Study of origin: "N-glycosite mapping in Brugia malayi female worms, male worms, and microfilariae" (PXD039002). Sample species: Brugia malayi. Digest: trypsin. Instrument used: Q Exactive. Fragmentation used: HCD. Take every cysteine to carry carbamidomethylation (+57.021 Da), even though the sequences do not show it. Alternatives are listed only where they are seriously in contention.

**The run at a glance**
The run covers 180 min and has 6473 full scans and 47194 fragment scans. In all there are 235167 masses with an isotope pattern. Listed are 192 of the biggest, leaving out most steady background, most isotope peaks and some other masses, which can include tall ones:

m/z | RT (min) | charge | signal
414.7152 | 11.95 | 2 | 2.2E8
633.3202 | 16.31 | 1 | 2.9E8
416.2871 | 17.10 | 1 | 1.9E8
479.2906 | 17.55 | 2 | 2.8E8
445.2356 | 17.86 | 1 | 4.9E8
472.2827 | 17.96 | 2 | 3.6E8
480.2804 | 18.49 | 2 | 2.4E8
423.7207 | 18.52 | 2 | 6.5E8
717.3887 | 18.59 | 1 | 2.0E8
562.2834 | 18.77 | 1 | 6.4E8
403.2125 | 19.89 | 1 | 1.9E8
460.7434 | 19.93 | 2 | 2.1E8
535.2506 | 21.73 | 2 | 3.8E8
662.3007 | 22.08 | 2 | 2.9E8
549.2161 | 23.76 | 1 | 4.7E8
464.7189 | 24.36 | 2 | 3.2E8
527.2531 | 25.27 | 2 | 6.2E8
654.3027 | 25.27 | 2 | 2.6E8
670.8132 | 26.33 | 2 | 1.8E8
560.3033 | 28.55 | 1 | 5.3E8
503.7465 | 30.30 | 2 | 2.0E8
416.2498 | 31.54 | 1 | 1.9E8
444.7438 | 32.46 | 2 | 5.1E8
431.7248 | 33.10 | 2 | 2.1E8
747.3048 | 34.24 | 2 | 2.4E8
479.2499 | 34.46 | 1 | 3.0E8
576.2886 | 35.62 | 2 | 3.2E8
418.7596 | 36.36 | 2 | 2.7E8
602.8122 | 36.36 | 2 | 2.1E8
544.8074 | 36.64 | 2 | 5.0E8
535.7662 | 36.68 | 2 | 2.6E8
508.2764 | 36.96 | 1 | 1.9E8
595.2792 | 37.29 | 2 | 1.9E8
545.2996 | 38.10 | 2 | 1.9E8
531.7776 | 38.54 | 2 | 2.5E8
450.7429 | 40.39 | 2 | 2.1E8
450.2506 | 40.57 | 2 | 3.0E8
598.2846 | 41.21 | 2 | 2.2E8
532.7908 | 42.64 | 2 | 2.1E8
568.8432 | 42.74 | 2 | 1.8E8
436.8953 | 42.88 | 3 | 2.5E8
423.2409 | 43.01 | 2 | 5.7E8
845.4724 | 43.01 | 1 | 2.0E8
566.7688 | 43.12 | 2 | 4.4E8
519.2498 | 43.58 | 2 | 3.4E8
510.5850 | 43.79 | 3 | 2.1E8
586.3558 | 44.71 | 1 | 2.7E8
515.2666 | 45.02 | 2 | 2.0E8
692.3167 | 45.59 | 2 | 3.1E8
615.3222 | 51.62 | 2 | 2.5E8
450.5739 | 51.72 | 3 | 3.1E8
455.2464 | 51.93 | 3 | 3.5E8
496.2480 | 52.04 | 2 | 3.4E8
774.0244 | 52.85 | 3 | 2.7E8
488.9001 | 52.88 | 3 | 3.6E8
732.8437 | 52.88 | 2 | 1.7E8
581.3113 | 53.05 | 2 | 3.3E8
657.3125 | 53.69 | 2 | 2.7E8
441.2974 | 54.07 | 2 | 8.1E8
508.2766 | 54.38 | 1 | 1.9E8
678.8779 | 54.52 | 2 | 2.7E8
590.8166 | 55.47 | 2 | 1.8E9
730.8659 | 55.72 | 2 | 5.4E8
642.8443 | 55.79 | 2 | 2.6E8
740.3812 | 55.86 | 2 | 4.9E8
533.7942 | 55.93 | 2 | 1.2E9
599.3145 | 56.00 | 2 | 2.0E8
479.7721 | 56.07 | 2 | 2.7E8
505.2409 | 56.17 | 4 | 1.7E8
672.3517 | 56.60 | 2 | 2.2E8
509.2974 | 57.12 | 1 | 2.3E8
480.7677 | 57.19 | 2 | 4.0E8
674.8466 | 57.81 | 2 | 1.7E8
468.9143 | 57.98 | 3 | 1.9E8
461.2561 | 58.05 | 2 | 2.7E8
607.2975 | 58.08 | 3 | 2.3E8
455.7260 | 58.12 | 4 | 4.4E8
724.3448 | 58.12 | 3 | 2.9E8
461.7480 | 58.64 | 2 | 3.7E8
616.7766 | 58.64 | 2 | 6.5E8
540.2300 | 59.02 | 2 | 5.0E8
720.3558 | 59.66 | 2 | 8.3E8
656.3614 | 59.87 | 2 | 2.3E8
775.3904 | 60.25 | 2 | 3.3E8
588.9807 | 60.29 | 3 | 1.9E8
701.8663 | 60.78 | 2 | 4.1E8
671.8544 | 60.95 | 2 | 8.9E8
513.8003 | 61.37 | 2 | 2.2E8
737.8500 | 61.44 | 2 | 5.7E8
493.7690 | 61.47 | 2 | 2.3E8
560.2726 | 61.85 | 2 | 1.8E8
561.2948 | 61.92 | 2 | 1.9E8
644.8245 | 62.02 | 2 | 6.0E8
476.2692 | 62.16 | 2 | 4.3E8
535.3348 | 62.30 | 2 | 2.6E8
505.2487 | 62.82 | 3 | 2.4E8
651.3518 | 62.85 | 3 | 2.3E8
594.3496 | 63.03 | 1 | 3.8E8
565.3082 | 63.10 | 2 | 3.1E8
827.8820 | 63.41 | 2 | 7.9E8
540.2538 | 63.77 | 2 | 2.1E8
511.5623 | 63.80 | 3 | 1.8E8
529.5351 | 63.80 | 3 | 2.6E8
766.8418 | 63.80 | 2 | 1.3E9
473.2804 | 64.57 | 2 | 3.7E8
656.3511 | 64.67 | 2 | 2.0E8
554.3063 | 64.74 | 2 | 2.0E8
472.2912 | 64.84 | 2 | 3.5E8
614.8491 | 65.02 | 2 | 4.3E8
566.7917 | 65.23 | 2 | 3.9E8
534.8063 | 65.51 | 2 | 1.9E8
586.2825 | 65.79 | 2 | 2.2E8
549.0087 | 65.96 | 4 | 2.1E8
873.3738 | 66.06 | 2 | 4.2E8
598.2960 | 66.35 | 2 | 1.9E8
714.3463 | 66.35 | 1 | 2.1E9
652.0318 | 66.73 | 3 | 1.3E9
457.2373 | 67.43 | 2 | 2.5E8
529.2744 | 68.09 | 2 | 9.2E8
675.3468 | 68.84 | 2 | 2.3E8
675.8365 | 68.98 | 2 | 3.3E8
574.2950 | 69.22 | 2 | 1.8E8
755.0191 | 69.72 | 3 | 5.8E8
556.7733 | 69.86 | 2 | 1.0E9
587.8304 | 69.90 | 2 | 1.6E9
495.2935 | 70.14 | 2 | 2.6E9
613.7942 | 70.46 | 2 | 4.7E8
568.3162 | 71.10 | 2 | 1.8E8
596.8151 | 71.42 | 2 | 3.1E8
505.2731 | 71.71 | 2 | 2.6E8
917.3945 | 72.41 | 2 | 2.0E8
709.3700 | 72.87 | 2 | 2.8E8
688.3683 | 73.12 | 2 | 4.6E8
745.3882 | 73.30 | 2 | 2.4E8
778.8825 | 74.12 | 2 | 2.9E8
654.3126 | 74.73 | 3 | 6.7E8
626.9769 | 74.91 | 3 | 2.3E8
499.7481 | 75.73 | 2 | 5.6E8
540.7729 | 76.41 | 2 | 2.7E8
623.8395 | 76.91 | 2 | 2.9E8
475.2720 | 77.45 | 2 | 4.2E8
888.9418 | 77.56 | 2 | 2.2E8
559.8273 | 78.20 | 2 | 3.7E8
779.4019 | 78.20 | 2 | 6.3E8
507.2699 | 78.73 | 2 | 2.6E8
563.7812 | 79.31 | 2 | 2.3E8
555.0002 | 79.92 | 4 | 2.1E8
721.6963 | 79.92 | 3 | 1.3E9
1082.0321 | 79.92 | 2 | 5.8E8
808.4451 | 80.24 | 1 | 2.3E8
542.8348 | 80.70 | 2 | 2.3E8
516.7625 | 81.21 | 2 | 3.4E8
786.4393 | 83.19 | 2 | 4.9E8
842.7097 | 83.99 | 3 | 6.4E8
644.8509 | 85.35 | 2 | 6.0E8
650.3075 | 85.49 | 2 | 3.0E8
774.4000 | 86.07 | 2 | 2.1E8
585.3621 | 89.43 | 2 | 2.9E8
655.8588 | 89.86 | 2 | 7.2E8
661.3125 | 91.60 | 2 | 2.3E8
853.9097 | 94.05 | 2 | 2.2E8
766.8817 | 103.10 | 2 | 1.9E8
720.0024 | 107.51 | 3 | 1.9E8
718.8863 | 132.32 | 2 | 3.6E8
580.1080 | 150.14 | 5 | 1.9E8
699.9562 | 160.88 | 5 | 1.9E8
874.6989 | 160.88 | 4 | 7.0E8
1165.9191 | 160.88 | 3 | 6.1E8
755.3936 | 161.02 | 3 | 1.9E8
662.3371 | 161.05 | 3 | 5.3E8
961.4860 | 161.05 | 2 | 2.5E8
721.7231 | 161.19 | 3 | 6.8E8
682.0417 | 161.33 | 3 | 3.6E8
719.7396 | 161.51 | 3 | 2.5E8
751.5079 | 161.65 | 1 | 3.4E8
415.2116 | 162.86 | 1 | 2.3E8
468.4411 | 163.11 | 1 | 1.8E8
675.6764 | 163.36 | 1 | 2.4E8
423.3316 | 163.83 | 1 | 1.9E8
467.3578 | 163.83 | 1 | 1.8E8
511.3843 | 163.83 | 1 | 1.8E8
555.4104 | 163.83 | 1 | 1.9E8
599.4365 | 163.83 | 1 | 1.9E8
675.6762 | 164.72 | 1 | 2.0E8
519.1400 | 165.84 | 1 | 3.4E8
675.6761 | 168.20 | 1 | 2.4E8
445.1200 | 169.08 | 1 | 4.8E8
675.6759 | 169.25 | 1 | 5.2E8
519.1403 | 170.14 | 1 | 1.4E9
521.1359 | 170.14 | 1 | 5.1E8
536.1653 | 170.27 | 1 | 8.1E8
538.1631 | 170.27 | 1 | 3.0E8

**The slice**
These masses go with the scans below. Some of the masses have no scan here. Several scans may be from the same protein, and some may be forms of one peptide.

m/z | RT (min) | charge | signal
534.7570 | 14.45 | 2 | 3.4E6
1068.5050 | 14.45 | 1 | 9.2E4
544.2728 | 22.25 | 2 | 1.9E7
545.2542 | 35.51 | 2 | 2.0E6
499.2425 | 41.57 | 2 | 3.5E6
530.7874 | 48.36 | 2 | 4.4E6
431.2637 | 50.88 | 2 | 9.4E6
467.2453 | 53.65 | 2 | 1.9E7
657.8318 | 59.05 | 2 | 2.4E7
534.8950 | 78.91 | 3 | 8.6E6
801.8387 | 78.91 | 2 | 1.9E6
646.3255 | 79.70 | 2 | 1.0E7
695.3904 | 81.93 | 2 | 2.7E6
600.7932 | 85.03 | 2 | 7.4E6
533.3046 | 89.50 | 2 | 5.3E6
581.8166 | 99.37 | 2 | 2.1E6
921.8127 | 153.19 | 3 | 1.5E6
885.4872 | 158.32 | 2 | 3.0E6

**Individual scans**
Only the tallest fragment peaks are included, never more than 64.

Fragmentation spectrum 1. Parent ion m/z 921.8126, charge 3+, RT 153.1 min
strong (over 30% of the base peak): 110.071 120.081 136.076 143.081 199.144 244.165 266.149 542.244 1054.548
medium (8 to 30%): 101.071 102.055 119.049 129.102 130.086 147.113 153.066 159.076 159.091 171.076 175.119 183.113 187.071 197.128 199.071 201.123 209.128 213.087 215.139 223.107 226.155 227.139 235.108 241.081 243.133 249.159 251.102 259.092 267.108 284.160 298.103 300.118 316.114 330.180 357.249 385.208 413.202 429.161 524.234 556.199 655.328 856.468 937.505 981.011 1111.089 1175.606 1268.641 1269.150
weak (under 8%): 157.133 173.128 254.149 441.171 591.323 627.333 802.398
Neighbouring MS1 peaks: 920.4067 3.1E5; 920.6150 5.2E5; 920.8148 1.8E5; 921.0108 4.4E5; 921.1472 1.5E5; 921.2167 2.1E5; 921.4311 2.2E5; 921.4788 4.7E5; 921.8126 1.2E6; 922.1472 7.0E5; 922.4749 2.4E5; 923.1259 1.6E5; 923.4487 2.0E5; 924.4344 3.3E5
Rank 1: unassigned

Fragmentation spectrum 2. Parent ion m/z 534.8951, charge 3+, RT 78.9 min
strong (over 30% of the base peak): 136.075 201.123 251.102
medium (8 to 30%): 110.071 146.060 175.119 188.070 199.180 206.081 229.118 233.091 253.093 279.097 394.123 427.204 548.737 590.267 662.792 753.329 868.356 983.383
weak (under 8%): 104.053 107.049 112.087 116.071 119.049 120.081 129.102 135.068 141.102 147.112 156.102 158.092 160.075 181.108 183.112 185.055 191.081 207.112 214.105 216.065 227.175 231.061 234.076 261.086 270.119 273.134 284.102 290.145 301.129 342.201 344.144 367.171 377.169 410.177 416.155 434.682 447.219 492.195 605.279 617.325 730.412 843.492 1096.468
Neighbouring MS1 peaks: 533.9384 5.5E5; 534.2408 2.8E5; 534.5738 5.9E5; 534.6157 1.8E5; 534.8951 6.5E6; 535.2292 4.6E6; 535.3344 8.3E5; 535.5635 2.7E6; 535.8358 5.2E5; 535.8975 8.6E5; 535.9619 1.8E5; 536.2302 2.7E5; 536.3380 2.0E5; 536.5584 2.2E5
Rank 1: DYDLLDDYYHDR
ID confidence: confident, 99%
From: BMA-TAG-18 (Bma-tag-18, A0A0J9XTB8)
Labelled peaks: H immonium at 110.071, R-NH3 immonium at 112.087, Y immonium at 136.075, y1-NH3 at 158.092, y1 at 175.119, internal-LL-CO at 199.180, internal-DL-CO at 201.123, y3++ at 214.105, internal-LL at 227.175, internal-DL at 229.118, internal-DD at 231.061, a2 at 251.102, internal-HD at 253.093, b2-H2O at 261.086, internal-YH-CO at 273.134, b2 at 279.097, y2 at 290.145, internal-YH at 301.129, internal-DLL at 342.201, internal-LDD at 344.144, y5++ at 377.169, b3 at 394.123, y3-NH3 at 410.177, internal-YHD at 416.155, y3 at 427.204, y6++ at 434.682, y7++ at 492.195, y8++ at 548.737, y4 at 590.267, y9++ at 605.279, y10++ at 662.792, y5 at 753.329, y6 at 868.356, y7 at 983.383, y8 at 1096.468

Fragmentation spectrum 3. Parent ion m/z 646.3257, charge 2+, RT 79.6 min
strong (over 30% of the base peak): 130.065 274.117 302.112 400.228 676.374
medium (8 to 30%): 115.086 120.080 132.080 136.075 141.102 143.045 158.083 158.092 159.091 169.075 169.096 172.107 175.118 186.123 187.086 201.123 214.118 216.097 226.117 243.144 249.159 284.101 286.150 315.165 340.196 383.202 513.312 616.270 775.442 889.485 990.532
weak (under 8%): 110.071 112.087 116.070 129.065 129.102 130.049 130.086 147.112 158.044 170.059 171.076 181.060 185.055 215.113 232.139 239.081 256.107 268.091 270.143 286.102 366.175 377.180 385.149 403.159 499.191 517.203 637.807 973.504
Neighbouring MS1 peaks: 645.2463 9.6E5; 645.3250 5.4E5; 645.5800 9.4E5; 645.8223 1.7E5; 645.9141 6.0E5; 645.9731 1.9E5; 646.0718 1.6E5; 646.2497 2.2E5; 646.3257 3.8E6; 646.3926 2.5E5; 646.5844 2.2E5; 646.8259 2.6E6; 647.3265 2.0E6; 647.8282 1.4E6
Rank 1: DWTNVYLPAGR
ID confidence: confident, 99%
From: BMA-TAG-18 (Bma-tag-18, A0A0J9XTB8)
Labelled peaks: R-NH3 immonium at 112.087, internal-AG at 129.065, Y immonium at 136.075, internal-PA-CO at 141.102, y1-NH3 at 158.092, W immonium at 159.091, internal-PA at 169.096, y1 at 175.118, internal-NV-CO at 186.123, internal-NV at 214.118, y2-NH3 at 215.113, internal-TN at 216.097, internal-PAG at 226.117, y2 at 232.139, a2 at 274.117, b2-H2O at 284.101, y3-NH3 at 286.150, b2 at 302.112, internal-TNV at 315.165, internal-NVY at 377.180, y4-NH3 at 383.202, b3-H2O at 385.149, y4 at 400.228, b3 at 403.159, b4-H2O at 499.191, y5 at 513.312, b4 at 517.203, b5 at 616.270, p-NH3++ at 637.807, y6 at 676.374, y7 at 775.442, y8 at 889.485, y9-NH3 at 973.504, y9 at 990.532

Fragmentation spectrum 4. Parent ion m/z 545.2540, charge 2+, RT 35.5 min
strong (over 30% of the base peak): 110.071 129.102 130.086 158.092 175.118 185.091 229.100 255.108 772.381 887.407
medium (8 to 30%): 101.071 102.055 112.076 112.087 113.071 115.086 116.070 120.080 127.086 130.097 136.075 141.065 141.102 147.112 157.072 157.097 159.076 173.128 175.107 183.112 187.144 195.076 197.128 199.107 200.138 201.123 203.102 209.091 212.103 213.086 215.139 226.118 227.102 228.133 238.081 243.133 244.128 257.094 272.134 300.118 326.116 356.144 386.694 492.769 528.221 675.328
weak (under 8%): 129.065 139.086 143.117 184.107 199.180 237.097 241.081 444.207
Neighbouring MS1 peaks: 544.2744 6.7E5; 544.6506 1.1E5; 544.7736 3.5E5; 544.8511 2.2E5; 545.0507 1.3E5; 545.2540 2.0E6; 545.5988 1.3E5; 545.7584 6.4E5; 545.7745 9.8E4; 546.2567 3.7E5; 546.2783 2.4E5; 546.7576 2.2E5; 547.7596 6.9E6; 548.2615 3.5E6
Rank 1: TTDPEELER
ID confidence: fairly confident, 90%
From: Bm5742 (bma-drr-2, A0A1U7F4A5)
Labelled peaks: E immonium at 102.055, R-NH3 immonium at 112.087, y1-NH3 at 158.092, a2 at 175.107, y1 at 175.118, b2-H2O at 185.091, b2 at 203.102, b3-H2O at 300.118, internal-PEE at 356.144, y6++ at 386.694, y7++ at 444.207, y5 at 675.328, y6 at 772.381, y7 at 887.407

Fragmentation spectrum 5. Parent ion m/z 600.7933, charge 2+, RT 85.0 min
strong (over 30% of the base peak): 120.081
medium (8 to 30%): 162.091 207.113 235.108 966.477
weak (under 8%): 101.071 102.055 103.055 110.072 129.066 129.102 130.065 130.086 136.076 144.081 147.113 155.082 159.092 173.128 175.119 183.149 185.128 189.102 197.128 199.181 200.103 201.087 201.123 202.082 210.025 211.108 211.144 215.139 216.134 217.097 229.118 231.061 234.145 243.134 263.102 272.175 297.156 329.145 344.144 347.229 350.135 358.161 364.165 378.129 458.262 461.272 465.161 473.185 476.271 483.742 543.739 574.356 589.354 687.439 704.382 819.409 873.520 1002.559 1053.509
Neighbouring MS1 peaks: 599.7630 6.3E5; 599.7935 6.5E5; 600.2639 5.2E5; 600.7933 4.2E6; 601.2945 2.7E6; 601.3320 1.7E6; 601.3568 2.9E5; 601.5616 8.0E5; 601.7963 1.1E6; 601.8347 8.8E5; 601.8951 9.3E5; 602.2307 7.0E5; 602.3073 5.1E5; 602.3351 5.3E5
Rank 1: FSFDDIELSK
ID confidence: confident, 99%
From: Bm6104 (Bm6104, A0A4E9EU45)
Labelled peaks: E immonium at 102.055, F immonium at 120.081, y1-H2O at 129.102, y1-NH3 at 130.086, y1 at 147.113, internal-LS-CO at 173.128, internal-LS at 201.123, a2 at 207.113, internal-IE-CO at 215.139, y2-H2O at 216.134, b2-H2O at 217.097, internal-DI at 229.118, internal-DD at 231.061, y2 at 234.145, b2 at 235.108, internal-IE at 243.134, internal-FD at 263.102, internal-DDI at 344.144, y3 at 347.229, internal-SFD at 350.135, internal-DIE at 358.161, b3-H2O at 364.165, internal-FDD at 378.129, y4-H2O at 458.262, internal-SFDD at 465.161, internal-DDIE at 473.185, y4 at 476.271, y8++ at 483.742, y5 at 589.354, y6 at 704.382, y7 at 819.409, y8 at 966.477, y9 at 1053.509
Apparently also in the isolation window: AGAEWILNSIK, 2+, precursor 601.33. Ions: b2 at 129.066, b3 at 200.103, b4 at 329.145, y4 at 461.272, y5 at 574.356, y6 at 687.439, y7 at 873.520, y8 at 1002.559

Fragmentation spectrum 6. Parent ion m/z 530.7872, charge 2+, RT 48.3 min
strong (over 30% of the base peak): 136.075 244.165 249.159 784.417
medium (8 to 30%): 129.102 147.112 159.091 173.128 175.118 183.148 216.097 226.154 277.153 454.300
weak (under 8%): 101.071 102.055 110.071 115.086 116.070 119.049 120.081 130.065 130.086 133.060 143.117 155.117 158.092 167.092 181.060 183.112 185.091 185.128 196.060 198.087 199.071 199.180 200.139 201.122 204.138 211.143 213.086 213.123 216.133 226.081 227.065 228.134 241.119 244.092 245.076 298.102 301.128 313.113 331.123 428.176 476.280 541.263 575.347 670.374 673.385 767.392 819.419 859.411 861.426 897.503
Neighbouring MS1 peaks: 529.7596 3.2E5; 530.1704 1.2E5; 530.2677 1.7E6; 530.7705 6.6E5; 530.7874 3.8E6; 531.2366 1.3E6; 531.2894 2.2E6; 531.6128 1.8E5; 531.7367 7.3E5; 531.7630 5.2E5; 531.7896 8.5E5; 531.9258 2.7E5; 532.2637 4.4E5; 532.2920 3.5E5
Rank 1: YINTDPIPK
ID confidence: confident, 99%
From: BMA-TAG-18 (Bma-tag-18, A0A0J9XTB8)
Labelled peaks: y1-H2O at 129.102, y1-NH3 at 130.086, Y immonium at 136.075, y1 at 147.112, internal-PI-CO at 183.148, internal-DP-CO at 185.091, internal-NT-H2O at 198.087, internal-IN-CO at 200.139, internal-PI at 211.143, internal-DP at 213.086, internal-NT at 216.097, y2-H2O at 226.154, internal-IN at 228.134, y2 at 244.165, a2 at 249.159, b2 at 277.153, internal-NTD-H2O at 313.113, internal-NTD at 331.123, internal-NTDP at 428.176, y4 at 454.300, y6 at 670.374, y7-NH3 at 767.392, y7 at 784.417, y8 at 897.503

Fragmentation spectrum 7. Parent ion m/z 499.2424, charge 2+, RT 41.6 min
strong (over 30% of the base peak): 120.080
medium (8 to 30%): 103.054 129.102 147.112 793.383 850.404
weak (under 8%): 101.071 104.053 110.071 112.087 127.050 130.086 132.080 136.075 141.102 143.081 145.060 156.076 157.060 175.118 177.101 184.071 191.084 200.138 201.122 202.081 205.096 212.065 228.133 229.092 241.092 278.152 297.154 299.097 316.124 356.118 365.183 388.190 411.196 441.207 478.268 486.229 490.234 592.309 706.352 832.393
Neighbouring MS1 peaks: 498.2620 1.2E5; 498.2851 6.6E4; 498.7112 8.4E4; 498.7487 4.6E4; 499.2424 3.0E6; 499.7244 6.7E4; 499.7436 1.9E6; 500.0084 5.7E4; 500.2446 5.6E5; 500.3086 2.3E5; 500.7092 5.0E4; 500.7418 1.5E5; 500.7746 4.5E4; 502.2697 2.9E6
Rank 1: FGSNNLSMK
ID confidence: confident, 99%
From: Bm10327 (Bm10327, A0A0K0IMV8)
Labelled peaks: M immonium at 104.053, F immonium at 120.080, internal-GS-H2O at 127.050, y1-H2O at 129.102, y1-NH3 at 130.086, internal-GS at 145.060, y1 at 147.112, a2 at 177.101, internal-SN-H2O at 184.071, internal-NL-CO at 200.138, internal-LS at 201.122, internal-SN at 202.081, b2 at 205.096, internal-NL at 228.133, internal-NN at 229.092, y2 at 278.152, internal-SNN at 316.124, y3 at 365.183, y7-H2O++ at 388.190, y4 at 478.268, p-H2O++ at 490.234, y5 at 592.309, y6 at 706.352, y7 at 793.383, y8-H2O at 832.393, y8 at 850.404

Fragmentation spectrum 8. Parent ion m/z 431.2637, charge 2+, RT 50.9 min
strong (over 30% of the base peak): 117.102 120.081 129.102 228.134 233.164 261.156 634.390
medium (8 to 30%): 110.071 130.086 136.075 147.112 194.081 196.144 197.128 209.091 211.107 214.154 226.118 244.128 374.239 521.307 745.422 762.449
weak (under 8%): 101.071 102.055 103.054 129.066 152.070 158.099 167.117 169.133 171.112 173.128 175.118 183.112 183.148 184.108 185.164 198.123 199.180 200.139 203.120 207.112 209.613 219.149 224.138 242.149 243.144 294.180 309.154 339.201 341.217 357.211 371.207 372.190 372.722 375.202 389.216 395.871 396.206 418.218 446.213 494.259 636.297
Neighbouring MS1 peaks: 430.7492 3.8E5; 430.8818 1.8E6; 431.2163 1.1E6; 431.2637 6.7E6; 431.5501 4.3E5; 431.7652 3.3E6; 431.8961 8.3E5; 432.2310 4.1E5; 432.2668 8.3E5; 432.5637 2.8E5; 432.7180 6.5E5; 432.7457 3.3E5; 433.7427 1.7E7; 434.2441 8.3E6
Rank 1: VQIFLNK
ID confidence: confident, 99%
From: Large ribosomal subunit protein eL24 (bma-rpl-24.1, A0A1P6BLT2)
Labelled peaks: Q immonium at 101.071, F immonium at 120.081, y1-H2O at 129.102, y1-NH3 at 130.086, y1 at 147.112, a2 at 200.139, b2-NH3 at 211.107, internal-QI-CO at 214.154, b2 at 228.134, internal-QI at 242.149, y2-H2O at 243.144, y2-NH3 at 244.128, y2 at 261.156, b3 at 341.217, y3-NH3 at 357.211, y3 at 374.239, internal-FLN at 375.202, internal-QIF at 389.216, y4 at 521.307, y5 at 634.390, y6-NH3 at 745.422, y6 at 762.449

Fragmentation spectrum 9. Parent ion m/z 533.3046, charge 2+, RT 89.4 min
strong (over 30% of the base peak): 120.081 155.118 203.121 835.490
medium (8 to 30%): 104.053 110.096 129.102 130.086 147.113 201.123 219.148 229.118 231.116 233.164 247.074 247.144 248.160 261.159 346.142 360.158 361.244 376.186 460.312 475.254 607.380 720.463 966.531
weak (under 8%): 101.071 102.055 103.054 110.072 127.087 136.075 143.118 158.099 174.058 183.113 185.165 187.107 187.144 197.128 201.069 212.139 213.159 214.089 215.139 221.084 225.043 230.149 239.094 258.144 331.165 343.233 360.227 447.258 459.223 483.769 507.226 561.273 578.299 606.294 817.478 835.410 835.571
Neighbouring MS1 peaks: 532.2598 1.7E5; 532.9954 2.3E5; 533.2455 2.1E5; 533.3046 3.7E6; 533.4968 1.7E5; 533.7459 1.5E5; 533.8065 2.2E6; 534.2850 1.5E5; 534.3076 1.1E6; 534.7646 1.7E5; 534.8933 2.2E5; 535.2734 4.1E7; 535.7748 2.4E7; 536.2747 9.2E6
Rank 1: VMDLFVLTK
ID confidence: confident, 99%
From: Bm10327 (Bm10327, A0A0K0IMV8)
Labelled peaks: M immonium at 104.053, F immonium at 120.081, y1-H2O at 129.102, y1-NH3 at 130.086, y1 at 147.113, internal-VL-CO at 185.165, internal-LT-CO at 187.144, internal-LT-H2O at 197.128, internal-DL-CO at 201.123, a2 at 203.121, internal-VL at 213.159, internal-LT at 215.139, internal-FV-CO at 219.148, internal-DL at 229.118, y2-H2O at 230.149, b2 at 231.116, internal-LF-CO at 233.164, internal-MD at 247.074, internal-FV at 247.144, y2 at 248.160, internal-LF at 261.159, y3-H2O at 343.233, b3 at 346.142, internal-MDL at 360.158, internal-LFV at 360.227, y3 at 361.244, internal-DLF at 376.186, b4 at 459.223, y4 at 460.312, y8-NH3++ at 475.254, y8++ at 483.769, internal-MDLF at 507.226, a5 at 578.299, b5 at 606.294, y5 at 607.380, y6 at 720.463, y7-H2O at 817.478, y7 at 835.490, y8 at 966.531

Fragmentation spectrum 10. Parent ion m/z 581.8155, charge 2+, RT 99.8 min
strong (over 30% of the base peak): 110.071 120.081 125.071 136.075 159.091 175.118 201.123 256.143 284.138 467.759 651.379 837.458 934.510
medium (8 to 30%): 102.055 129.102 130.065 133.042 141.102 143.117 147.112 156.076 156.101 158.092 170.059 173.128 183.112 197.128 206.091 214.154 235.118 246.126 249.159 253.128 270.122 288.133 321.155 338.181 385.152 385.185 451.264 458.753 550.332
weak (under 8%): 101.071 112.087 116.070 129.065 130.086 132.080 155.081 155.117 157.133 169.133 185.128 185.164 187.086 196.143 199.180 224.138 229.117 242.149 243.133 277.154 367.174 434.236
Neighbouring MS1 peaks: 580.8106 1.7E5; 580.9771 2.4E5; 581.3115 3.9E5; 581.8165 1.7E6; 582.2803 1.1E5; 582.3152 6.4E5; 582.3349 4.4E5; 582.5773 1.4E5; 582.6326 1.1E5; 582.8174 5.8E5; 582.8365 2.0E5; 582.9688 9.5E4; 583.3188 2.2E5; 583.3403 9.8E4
Rank 1: DIPWTVLYR
ID confidence: confident, 99%
From: Large ribosomal subunit protein eL24 (bma-rpl-24.1, A0A1P6BLT2)
Labelled peaks: R-NH3 immonium at 112.087, Y immonium at 136.075, y1-NH3 at 158.092, W immonium at 159.091, y1 at 175.118, a2 at 201.123, b2 at 229.117, internal-LY-CO at 249.159, internal-PW-CO at 256.143, internal-WT-H2O at 270.122, internal-LY at 277.154, internal-PW at 284.138, internal-WT at 288.133, y2-NH3 at 321.155, y2 at 338.181, internal-PWT-H2O at 367.174, internal-PWT at 385.185, y3-NH3 at 434.236, y3 at 451.264, y7-H2O++ at 458.753, y7++ at 467.759, y4 at 550.332, y5 at 651.379, y6 at 837.458, y7 at 934.510

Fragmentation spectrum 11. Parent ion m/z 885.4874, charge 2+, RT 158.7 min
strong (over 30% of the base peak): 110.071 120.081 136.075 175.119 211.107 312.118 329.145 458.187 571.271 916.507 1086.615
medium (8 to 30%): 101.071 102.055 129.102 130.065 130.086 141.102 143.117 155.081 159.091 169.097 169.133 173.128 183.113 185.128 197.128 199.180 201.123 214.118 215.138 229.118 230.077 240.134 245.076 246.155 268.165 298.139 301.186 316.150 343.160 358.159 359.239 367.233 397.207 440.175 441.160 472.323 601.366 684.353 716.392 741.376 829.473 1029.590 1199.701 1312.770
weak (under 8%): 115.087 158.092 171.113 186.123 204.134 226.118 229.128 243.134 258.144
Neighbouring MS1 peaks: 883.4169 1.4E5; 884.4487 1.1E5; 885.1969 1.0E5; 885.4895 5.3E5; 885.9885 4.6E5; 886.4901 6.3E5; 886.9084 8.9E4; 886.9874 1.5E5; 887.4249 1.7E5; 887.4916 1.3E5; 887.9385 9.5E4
Rank 1: (ac)-SVNDLIGLSLDEIIAR
ID confidence: confident, 99%
From: Bm10327 (Bm10327, A0A0K0IMV8)
Labelled peaks: a1 at 102.055, internal-IG-CO at 143.117, y1-NH3 at 158.092, internal-IG at 171.113, y1 at 175.119, internal-IA at 185.128, internal-VN-CO at 186.123, a2 at 201.123, b2-H2O at 211.107, internal-VN at 214.118, internal-EI-CO at 215.138, b2 at 229.118, y2-NH3 at 229.128, internal-ND at 230.077, internal-GLS-H2O at 240.134, internal-EI at 243.134, internal-DE at 245.076, y2 at 246.155, internal-GLS at 258.144, internal-SLD-H2O at 298.139, internal-SLD at 316.150, internal-VND at 329.145, b3 at 343.160, internal-LDE at 358.159, y3 at 359.239, b4-H2O at 440.175, b4-NH3 at 441.160, b4 at 458.187, y4 at 472.323, b5 at 571.271, y5 at 601.366, b6 at 684.353, y6 at 716.392, b7 at 741.376, y7 at 829.473, y8 at 916.507, y9 at 1029.590, y10 at 1086.615, y11 at 1199.701, y12 at 1312.770

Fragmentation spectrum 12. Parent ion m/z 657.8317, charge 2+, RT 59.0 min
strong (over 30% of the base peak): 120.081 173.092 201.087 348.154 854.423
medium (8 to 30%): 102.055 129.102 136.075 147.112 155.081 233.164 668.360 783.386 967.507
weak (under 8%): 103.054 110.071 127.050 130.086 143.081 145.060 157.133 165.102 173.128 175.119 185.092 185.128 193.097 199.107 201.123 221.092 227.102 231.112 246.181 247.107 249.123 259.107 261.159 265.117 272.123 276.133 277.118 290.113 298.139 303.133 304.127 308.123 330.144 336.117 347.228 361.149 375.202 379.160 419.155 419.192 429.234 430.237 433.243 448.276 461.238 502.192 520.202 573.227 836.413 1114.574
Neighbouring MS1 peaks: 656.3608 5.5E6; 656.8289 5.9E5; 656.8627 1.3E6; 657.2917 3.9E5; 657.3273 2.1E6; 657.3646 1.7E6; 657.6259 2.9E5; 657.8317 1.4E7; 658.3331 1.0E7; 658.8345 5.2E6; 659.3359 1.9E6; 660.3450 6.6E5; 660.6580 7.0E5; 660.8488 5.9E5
Rank 1: AEFIADGYTTVK
ID confidence: confident, 99%
From: Activin types I and II receptor domain-containing protein (Bm3016, A0A0J9YAZ0)
Labelled peaks: E immonium at 102.055, F immonium at 120.081, y1-H2O at 129.102, y1-NH3 at 130.086, Y immonium at 136.075, y1 at 147.112, internal-IA-CO at 157.133, a2 at 173.092, internal-TV-CO at 173.128, internal-IA at 185.128, internal-GY-CO at 193.097, b2 at 201.087, internal-TV at 201.123, internal-GY at 221.092, internal-FI-CO at 233.164, y2 at 246.181, internal-YT-H2O at 247.107, internal-EF-CO at 249.123, internal-EF-H2O at 259.107, internal-FI at 261.159, internal-YT at 265.117, internal-EF at 277.118, b3-H2O at 330.144, internal-DGY at 336.117, y3 at 347.228, b3 at 348.154, a4 at 433.243, y4 at 448.276, b4 at 461.238, y6 at 668.360, y7 at 783.386, y8-H2O at 836.413, y8 at 854.423, y9 at 967.507, y10 at 1114.574

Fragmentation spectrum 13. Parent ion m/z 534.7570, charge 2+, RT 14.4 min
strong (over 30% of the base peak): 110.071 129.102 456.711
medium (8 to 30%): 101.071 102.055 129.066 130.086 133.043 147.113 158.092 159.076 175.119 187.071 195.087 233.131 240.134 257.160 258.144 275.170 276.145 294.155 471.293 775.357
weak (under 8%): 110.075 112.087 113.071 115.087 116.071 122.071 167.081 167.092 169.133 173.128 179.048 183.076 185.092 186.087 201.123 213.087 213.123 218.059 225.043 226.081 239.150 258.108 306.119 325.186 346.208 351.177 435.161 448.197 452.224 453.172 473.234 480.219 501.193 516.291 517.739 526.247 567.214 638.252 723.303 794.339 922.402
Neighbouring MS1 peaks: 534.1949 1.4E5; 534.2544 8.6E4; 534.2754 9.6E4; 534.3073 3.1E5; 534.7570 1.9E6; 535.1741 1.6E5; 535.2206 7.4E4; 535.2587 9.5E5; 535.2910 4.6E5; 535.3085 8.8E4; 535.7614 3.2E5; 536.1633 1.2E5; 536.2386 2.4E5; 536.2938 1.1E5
Rank 1: GVHGEENAQK
ID confidence: confident, 99%
From: Large ribosomal subunit protein eL24 (bma-rpl-24.1, A0A1P6BLT2)
Labelled peaks: Q immonium at 101.071, E immonium at 102.055, H immonium at 110.071, a2 at 129.102, y1-NH3 at 130.086, y1 at 147.113, internal-NA-CO at 158.092, internal-GE-CO at 159.076, internal-HG-CO at 167.092, internal-NA at 186.087, internal-GE at 187.071, internal-HG at 195.087, y2-H2O at 257.160, y2-NH3 at 258.144, y2 at 275.170, b3-H2O at 276.145, b3 at 294.155, y3 at 346.208, b4 at 351.177, y8-NH3++ at 448.197, a5 at 452.224, internal-HGEE at 453.172, y8++ at 456.711, b5 at 480.219, p-NH3++ at 526.247, b7 at 723.303, y7 at 775.357, b8 at 794.339, b9 at 922.402

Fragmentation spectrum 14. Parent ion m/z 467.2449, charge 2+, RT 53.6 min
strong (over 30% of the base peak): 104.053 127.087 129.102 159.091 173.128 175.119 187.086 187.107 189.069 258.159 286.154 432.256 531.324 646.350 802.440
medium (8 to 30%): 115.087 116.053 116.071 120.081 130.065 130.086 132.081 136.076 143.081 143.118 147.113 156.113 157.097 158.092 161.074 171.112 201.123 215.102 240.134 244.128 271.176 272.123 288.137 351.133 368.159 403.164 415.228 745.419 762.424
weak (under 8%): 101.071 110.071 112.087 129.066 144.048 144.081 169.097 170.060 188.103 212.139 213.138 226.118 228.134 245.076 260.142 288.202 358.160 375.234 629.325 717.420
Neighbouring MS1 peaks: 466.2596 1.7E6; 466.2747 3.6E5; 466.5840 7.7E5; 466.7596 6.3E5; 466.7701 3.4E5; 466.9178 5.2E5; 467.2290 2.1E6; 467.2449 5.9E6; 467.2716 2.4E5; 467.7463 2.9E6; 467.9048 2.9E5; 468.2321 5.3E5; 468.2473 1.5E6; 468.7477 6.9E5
Rank 1: MGVDVGSLR
ID confidence: confident, 99%
From: Small ubiquitin-related modifier (bma-smo-1, A0A1P6BLT8)
Labelled peaks: M immonium at 104.053, R-NH3 immonium at 112.087, internal-GV-CO at 129.102, internal-GV at 157.097, y1-NH3 at 158.092, a2 at 161.074, internal-SL-CO at 173.128, y1 at 175.119, internal-VD-CO at 187.107, b2 at 189.069, internal-SL at 201.123, internal-VD at 215.102, internal-VGS-H2O at 226.118, internal-VGS at 244.128, a3 at 260.142, y2-NH3 at 271.176, internal-GVD at 272.123, b3 at 288.137, y2 at 288.202, y3 at 375.234, b4 at 403.164, y4-NH3 at 415.228, y4 at 432.256, y5 at 531.324, y6-NH3 at 629.325, y6 at 646.350, y7 at 745.419, y8 at 802.440

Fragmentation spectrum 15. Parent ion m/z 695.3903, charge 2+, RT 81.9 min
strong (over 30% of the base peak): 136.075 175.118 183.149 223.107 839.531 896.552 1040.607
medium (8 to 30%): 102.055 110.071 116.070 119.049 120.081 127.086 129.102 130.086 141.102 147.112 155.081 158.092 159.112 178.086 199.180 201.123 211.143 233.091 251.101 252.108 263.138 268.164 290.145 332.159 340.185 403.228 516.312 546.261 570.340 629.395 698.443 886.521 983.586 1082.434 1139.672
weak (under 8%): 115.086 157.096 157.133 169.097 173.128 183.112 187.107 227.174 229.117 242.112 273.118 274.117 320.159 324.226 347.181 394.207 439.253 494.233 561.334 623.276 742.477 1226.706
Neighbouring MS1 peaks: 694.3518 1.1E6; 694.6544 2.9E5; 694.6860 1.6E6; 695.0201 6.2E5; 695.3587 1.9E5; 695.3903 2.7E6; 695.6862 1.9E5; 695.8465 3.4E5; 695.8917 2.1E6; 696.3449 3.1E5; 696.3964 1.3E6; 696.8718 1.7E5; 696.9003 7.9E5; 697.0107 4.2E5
Rank 1: YSVGSGPILIIDR
ID confidence: confident, 99%
From: Bm6104 (Bm6104, A0A4E9EU45)
Labelled peaks: internal-GP-CO at 127.086, internal-VG-CO at 129.102, Y immonium at 136.075, internal-GP at 155.081, internal-VG at 157.096, y1-NH3 at 158.092, internal-SV-CO at 159.112, internal-SV-H2O at 169.097, y1 at 175.118, internal-PI-CO at 183.149, internal-SV at 187.107, internal-IL-CO at 199.180, internal-ID-CO at 201.123, internal-PI at 211.143, a2 at 223.107, internal-IL at 227.174, internal-ID at 229.117, b2-H2O at 233.091, internal-SGP at 242.112, b2 at 251.101, internal-GPI at 268.164, y2-NH3 at 273.118, y2 at 290.145, internal-PIL at 324.226, b3-H2O at 332.159, y3 at 403.228, y4 at 516.312, y11-H2O++ at 561.334, y11++ at 570.340, y5 at 629.395, y6 at 742.477, y7 at 839.531, y8 at 896.552, y9 at 983.586, y10 at 1040.607, y11 at 1139.672, y12 at 1226.706
Apparently also in the isolation window: HNLEETENDISTPLEVLK, 3+, precursor 694.35. Ions: y1 at 147.112, b2 at 252.108, b4 at 494.233, b5 at 623.276, y6 at 698.443, y8 at 886.521, b9 at 1082.434

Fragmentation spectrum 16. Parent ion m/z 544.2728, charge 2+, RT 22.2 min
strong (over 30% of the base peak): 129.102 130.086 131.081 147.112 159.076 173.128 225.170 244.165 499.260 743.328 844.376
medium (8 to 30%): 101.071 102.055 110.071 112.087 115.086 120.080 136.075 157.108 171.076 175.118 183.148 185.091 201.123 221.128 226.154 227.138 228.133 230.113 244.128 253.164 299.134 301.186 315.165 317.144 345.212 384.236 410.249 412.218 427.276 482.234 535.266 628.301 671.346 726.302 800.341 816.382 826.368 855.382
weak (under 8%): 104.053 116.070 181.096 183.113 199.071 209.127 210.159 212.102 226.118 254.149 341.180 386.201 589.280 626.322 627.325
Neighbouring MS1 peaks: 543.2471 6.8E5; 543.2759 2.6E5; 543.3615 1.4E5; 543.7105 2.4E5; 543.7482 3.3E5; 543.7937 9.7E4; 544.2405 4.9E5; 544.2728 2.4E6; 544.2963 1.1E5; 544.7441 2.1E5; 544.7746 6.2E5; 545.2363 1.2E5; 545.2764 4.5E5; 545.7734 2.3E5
Rank 1: RINDEDTPK
ID confidence: confident, 99%
From: Small ubiquitin-related modifier (bma-smo-1, A0A1P6BLT8)
Labelled peaks: E immonium at 102.055, R-NH3 immonium at 112.087, y1-H2O at 129.102, y1-NH3 at 130.086, y1 at 147.112, y2-H2O at 226.154, y2-NH3 at 227.138, internal-IN at 228.133, y2 at 244.165, b2-NH3 at 253.164, y3 at 345.212, b3 at 384.236, b4-NH3 at 482.234, b4 at 499.260, p-H2O++ at 535.266, y5 at 589.280, b5 at 628.301, b6-NH3 at 726.302, b6 at 743.328, y7-H2O at 800.341, a7 at 816.382, b7-H2O at 826.368, b7 at 844.376

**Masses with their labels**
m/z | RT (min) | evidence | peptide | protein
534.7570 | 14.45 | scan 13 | GVHGEENAQK | bma-rpl-24.1
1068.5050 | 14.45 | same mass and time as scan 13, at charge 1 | GVHGEENAQK | bma-rpl-24.1
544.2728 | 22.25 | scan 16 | RINDEDTPK | bma-smo-1
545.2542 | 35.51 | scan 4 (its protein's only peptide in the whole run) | TTDPEELER | bma-drr-2 (rests on one peptide)
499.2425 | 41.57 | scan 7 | FGSNNLSMK | Bm10327 (A0A0K0IMV8)
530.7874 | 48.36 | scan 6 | YINTDPIPK | Bma-tag-18
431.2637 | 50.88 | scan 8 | VQIFLNK | bma-rpl-24.1
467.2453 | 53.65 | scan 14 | MGVDVGSLR | bma-smo-1
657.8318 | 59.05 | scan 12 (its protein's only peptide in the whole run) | AEFIADGYTTVK | Activin types I and II receptor domain-containing protein (A0A0J9YAZ0) (rests on one peptide)
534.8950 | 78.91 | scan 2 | DYDLLDDYYHDR | Bma-tag-18
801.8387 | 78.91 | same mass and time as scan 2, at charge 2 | DYDLLDDYYHDR | Bma-tag-18
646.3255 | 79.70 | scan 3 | DWTNVYLPAGR | Bma-tag-18
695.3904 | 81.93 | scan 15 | YSVGSGPILIIDR | Bm6104 (A0A4E9EU45)
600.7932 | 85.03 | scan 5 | FSFDDIELSK | Bm6104 (A0A4E9EU45)
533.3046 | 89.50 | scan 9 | VMDLFVLTK | Bm10327 (A0A0K0IMV8)
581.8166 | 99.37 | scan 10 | DIPWTVLYR | bma-rpl-24.1
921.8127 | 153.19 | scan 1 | unlabelled | -
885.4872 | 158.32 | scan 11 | (ac)-SVNDLIGLSLDEIIAR | Bm10327 (A0A0K0IMV8)

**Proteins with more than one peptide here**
- Scans 2, 3 and 6: 3 peptides of BMA-TAG-18 (Bma-tag-18, A0A0J9XTB8). These scans cover residues 58-69, 88-96 and 180-190 of its 201 residues.
- Scans 5 and 15: 2 peptides of Bm6104 (Bm6104, A0A4E9EU45). These scans cover residues 174-186 and 295-304 of its 549 residues.
- Scans 7, 9 and 11: 3 peptides of Bm10327 (Bm10327, A0A0K0IMV8). These scans cover residues 2-17, 138-146 and 169-177 of its 219 residues.
- Scans 8, 10 and 13: 3 peptides of Large ribosomal subunit protein eL24 (bma-rpl-24.1, A0A1P6BLT2). These scans cover residues 28-34, 48-56 and 62-71 of its 160 residues.
- Scans 14 and 16: 2 peptides of Small ubiquitin-related modifier (bma-smo-1, A0A1P6BLT8). These scans cover residues 63-71 and 78-86 of its 109 residues.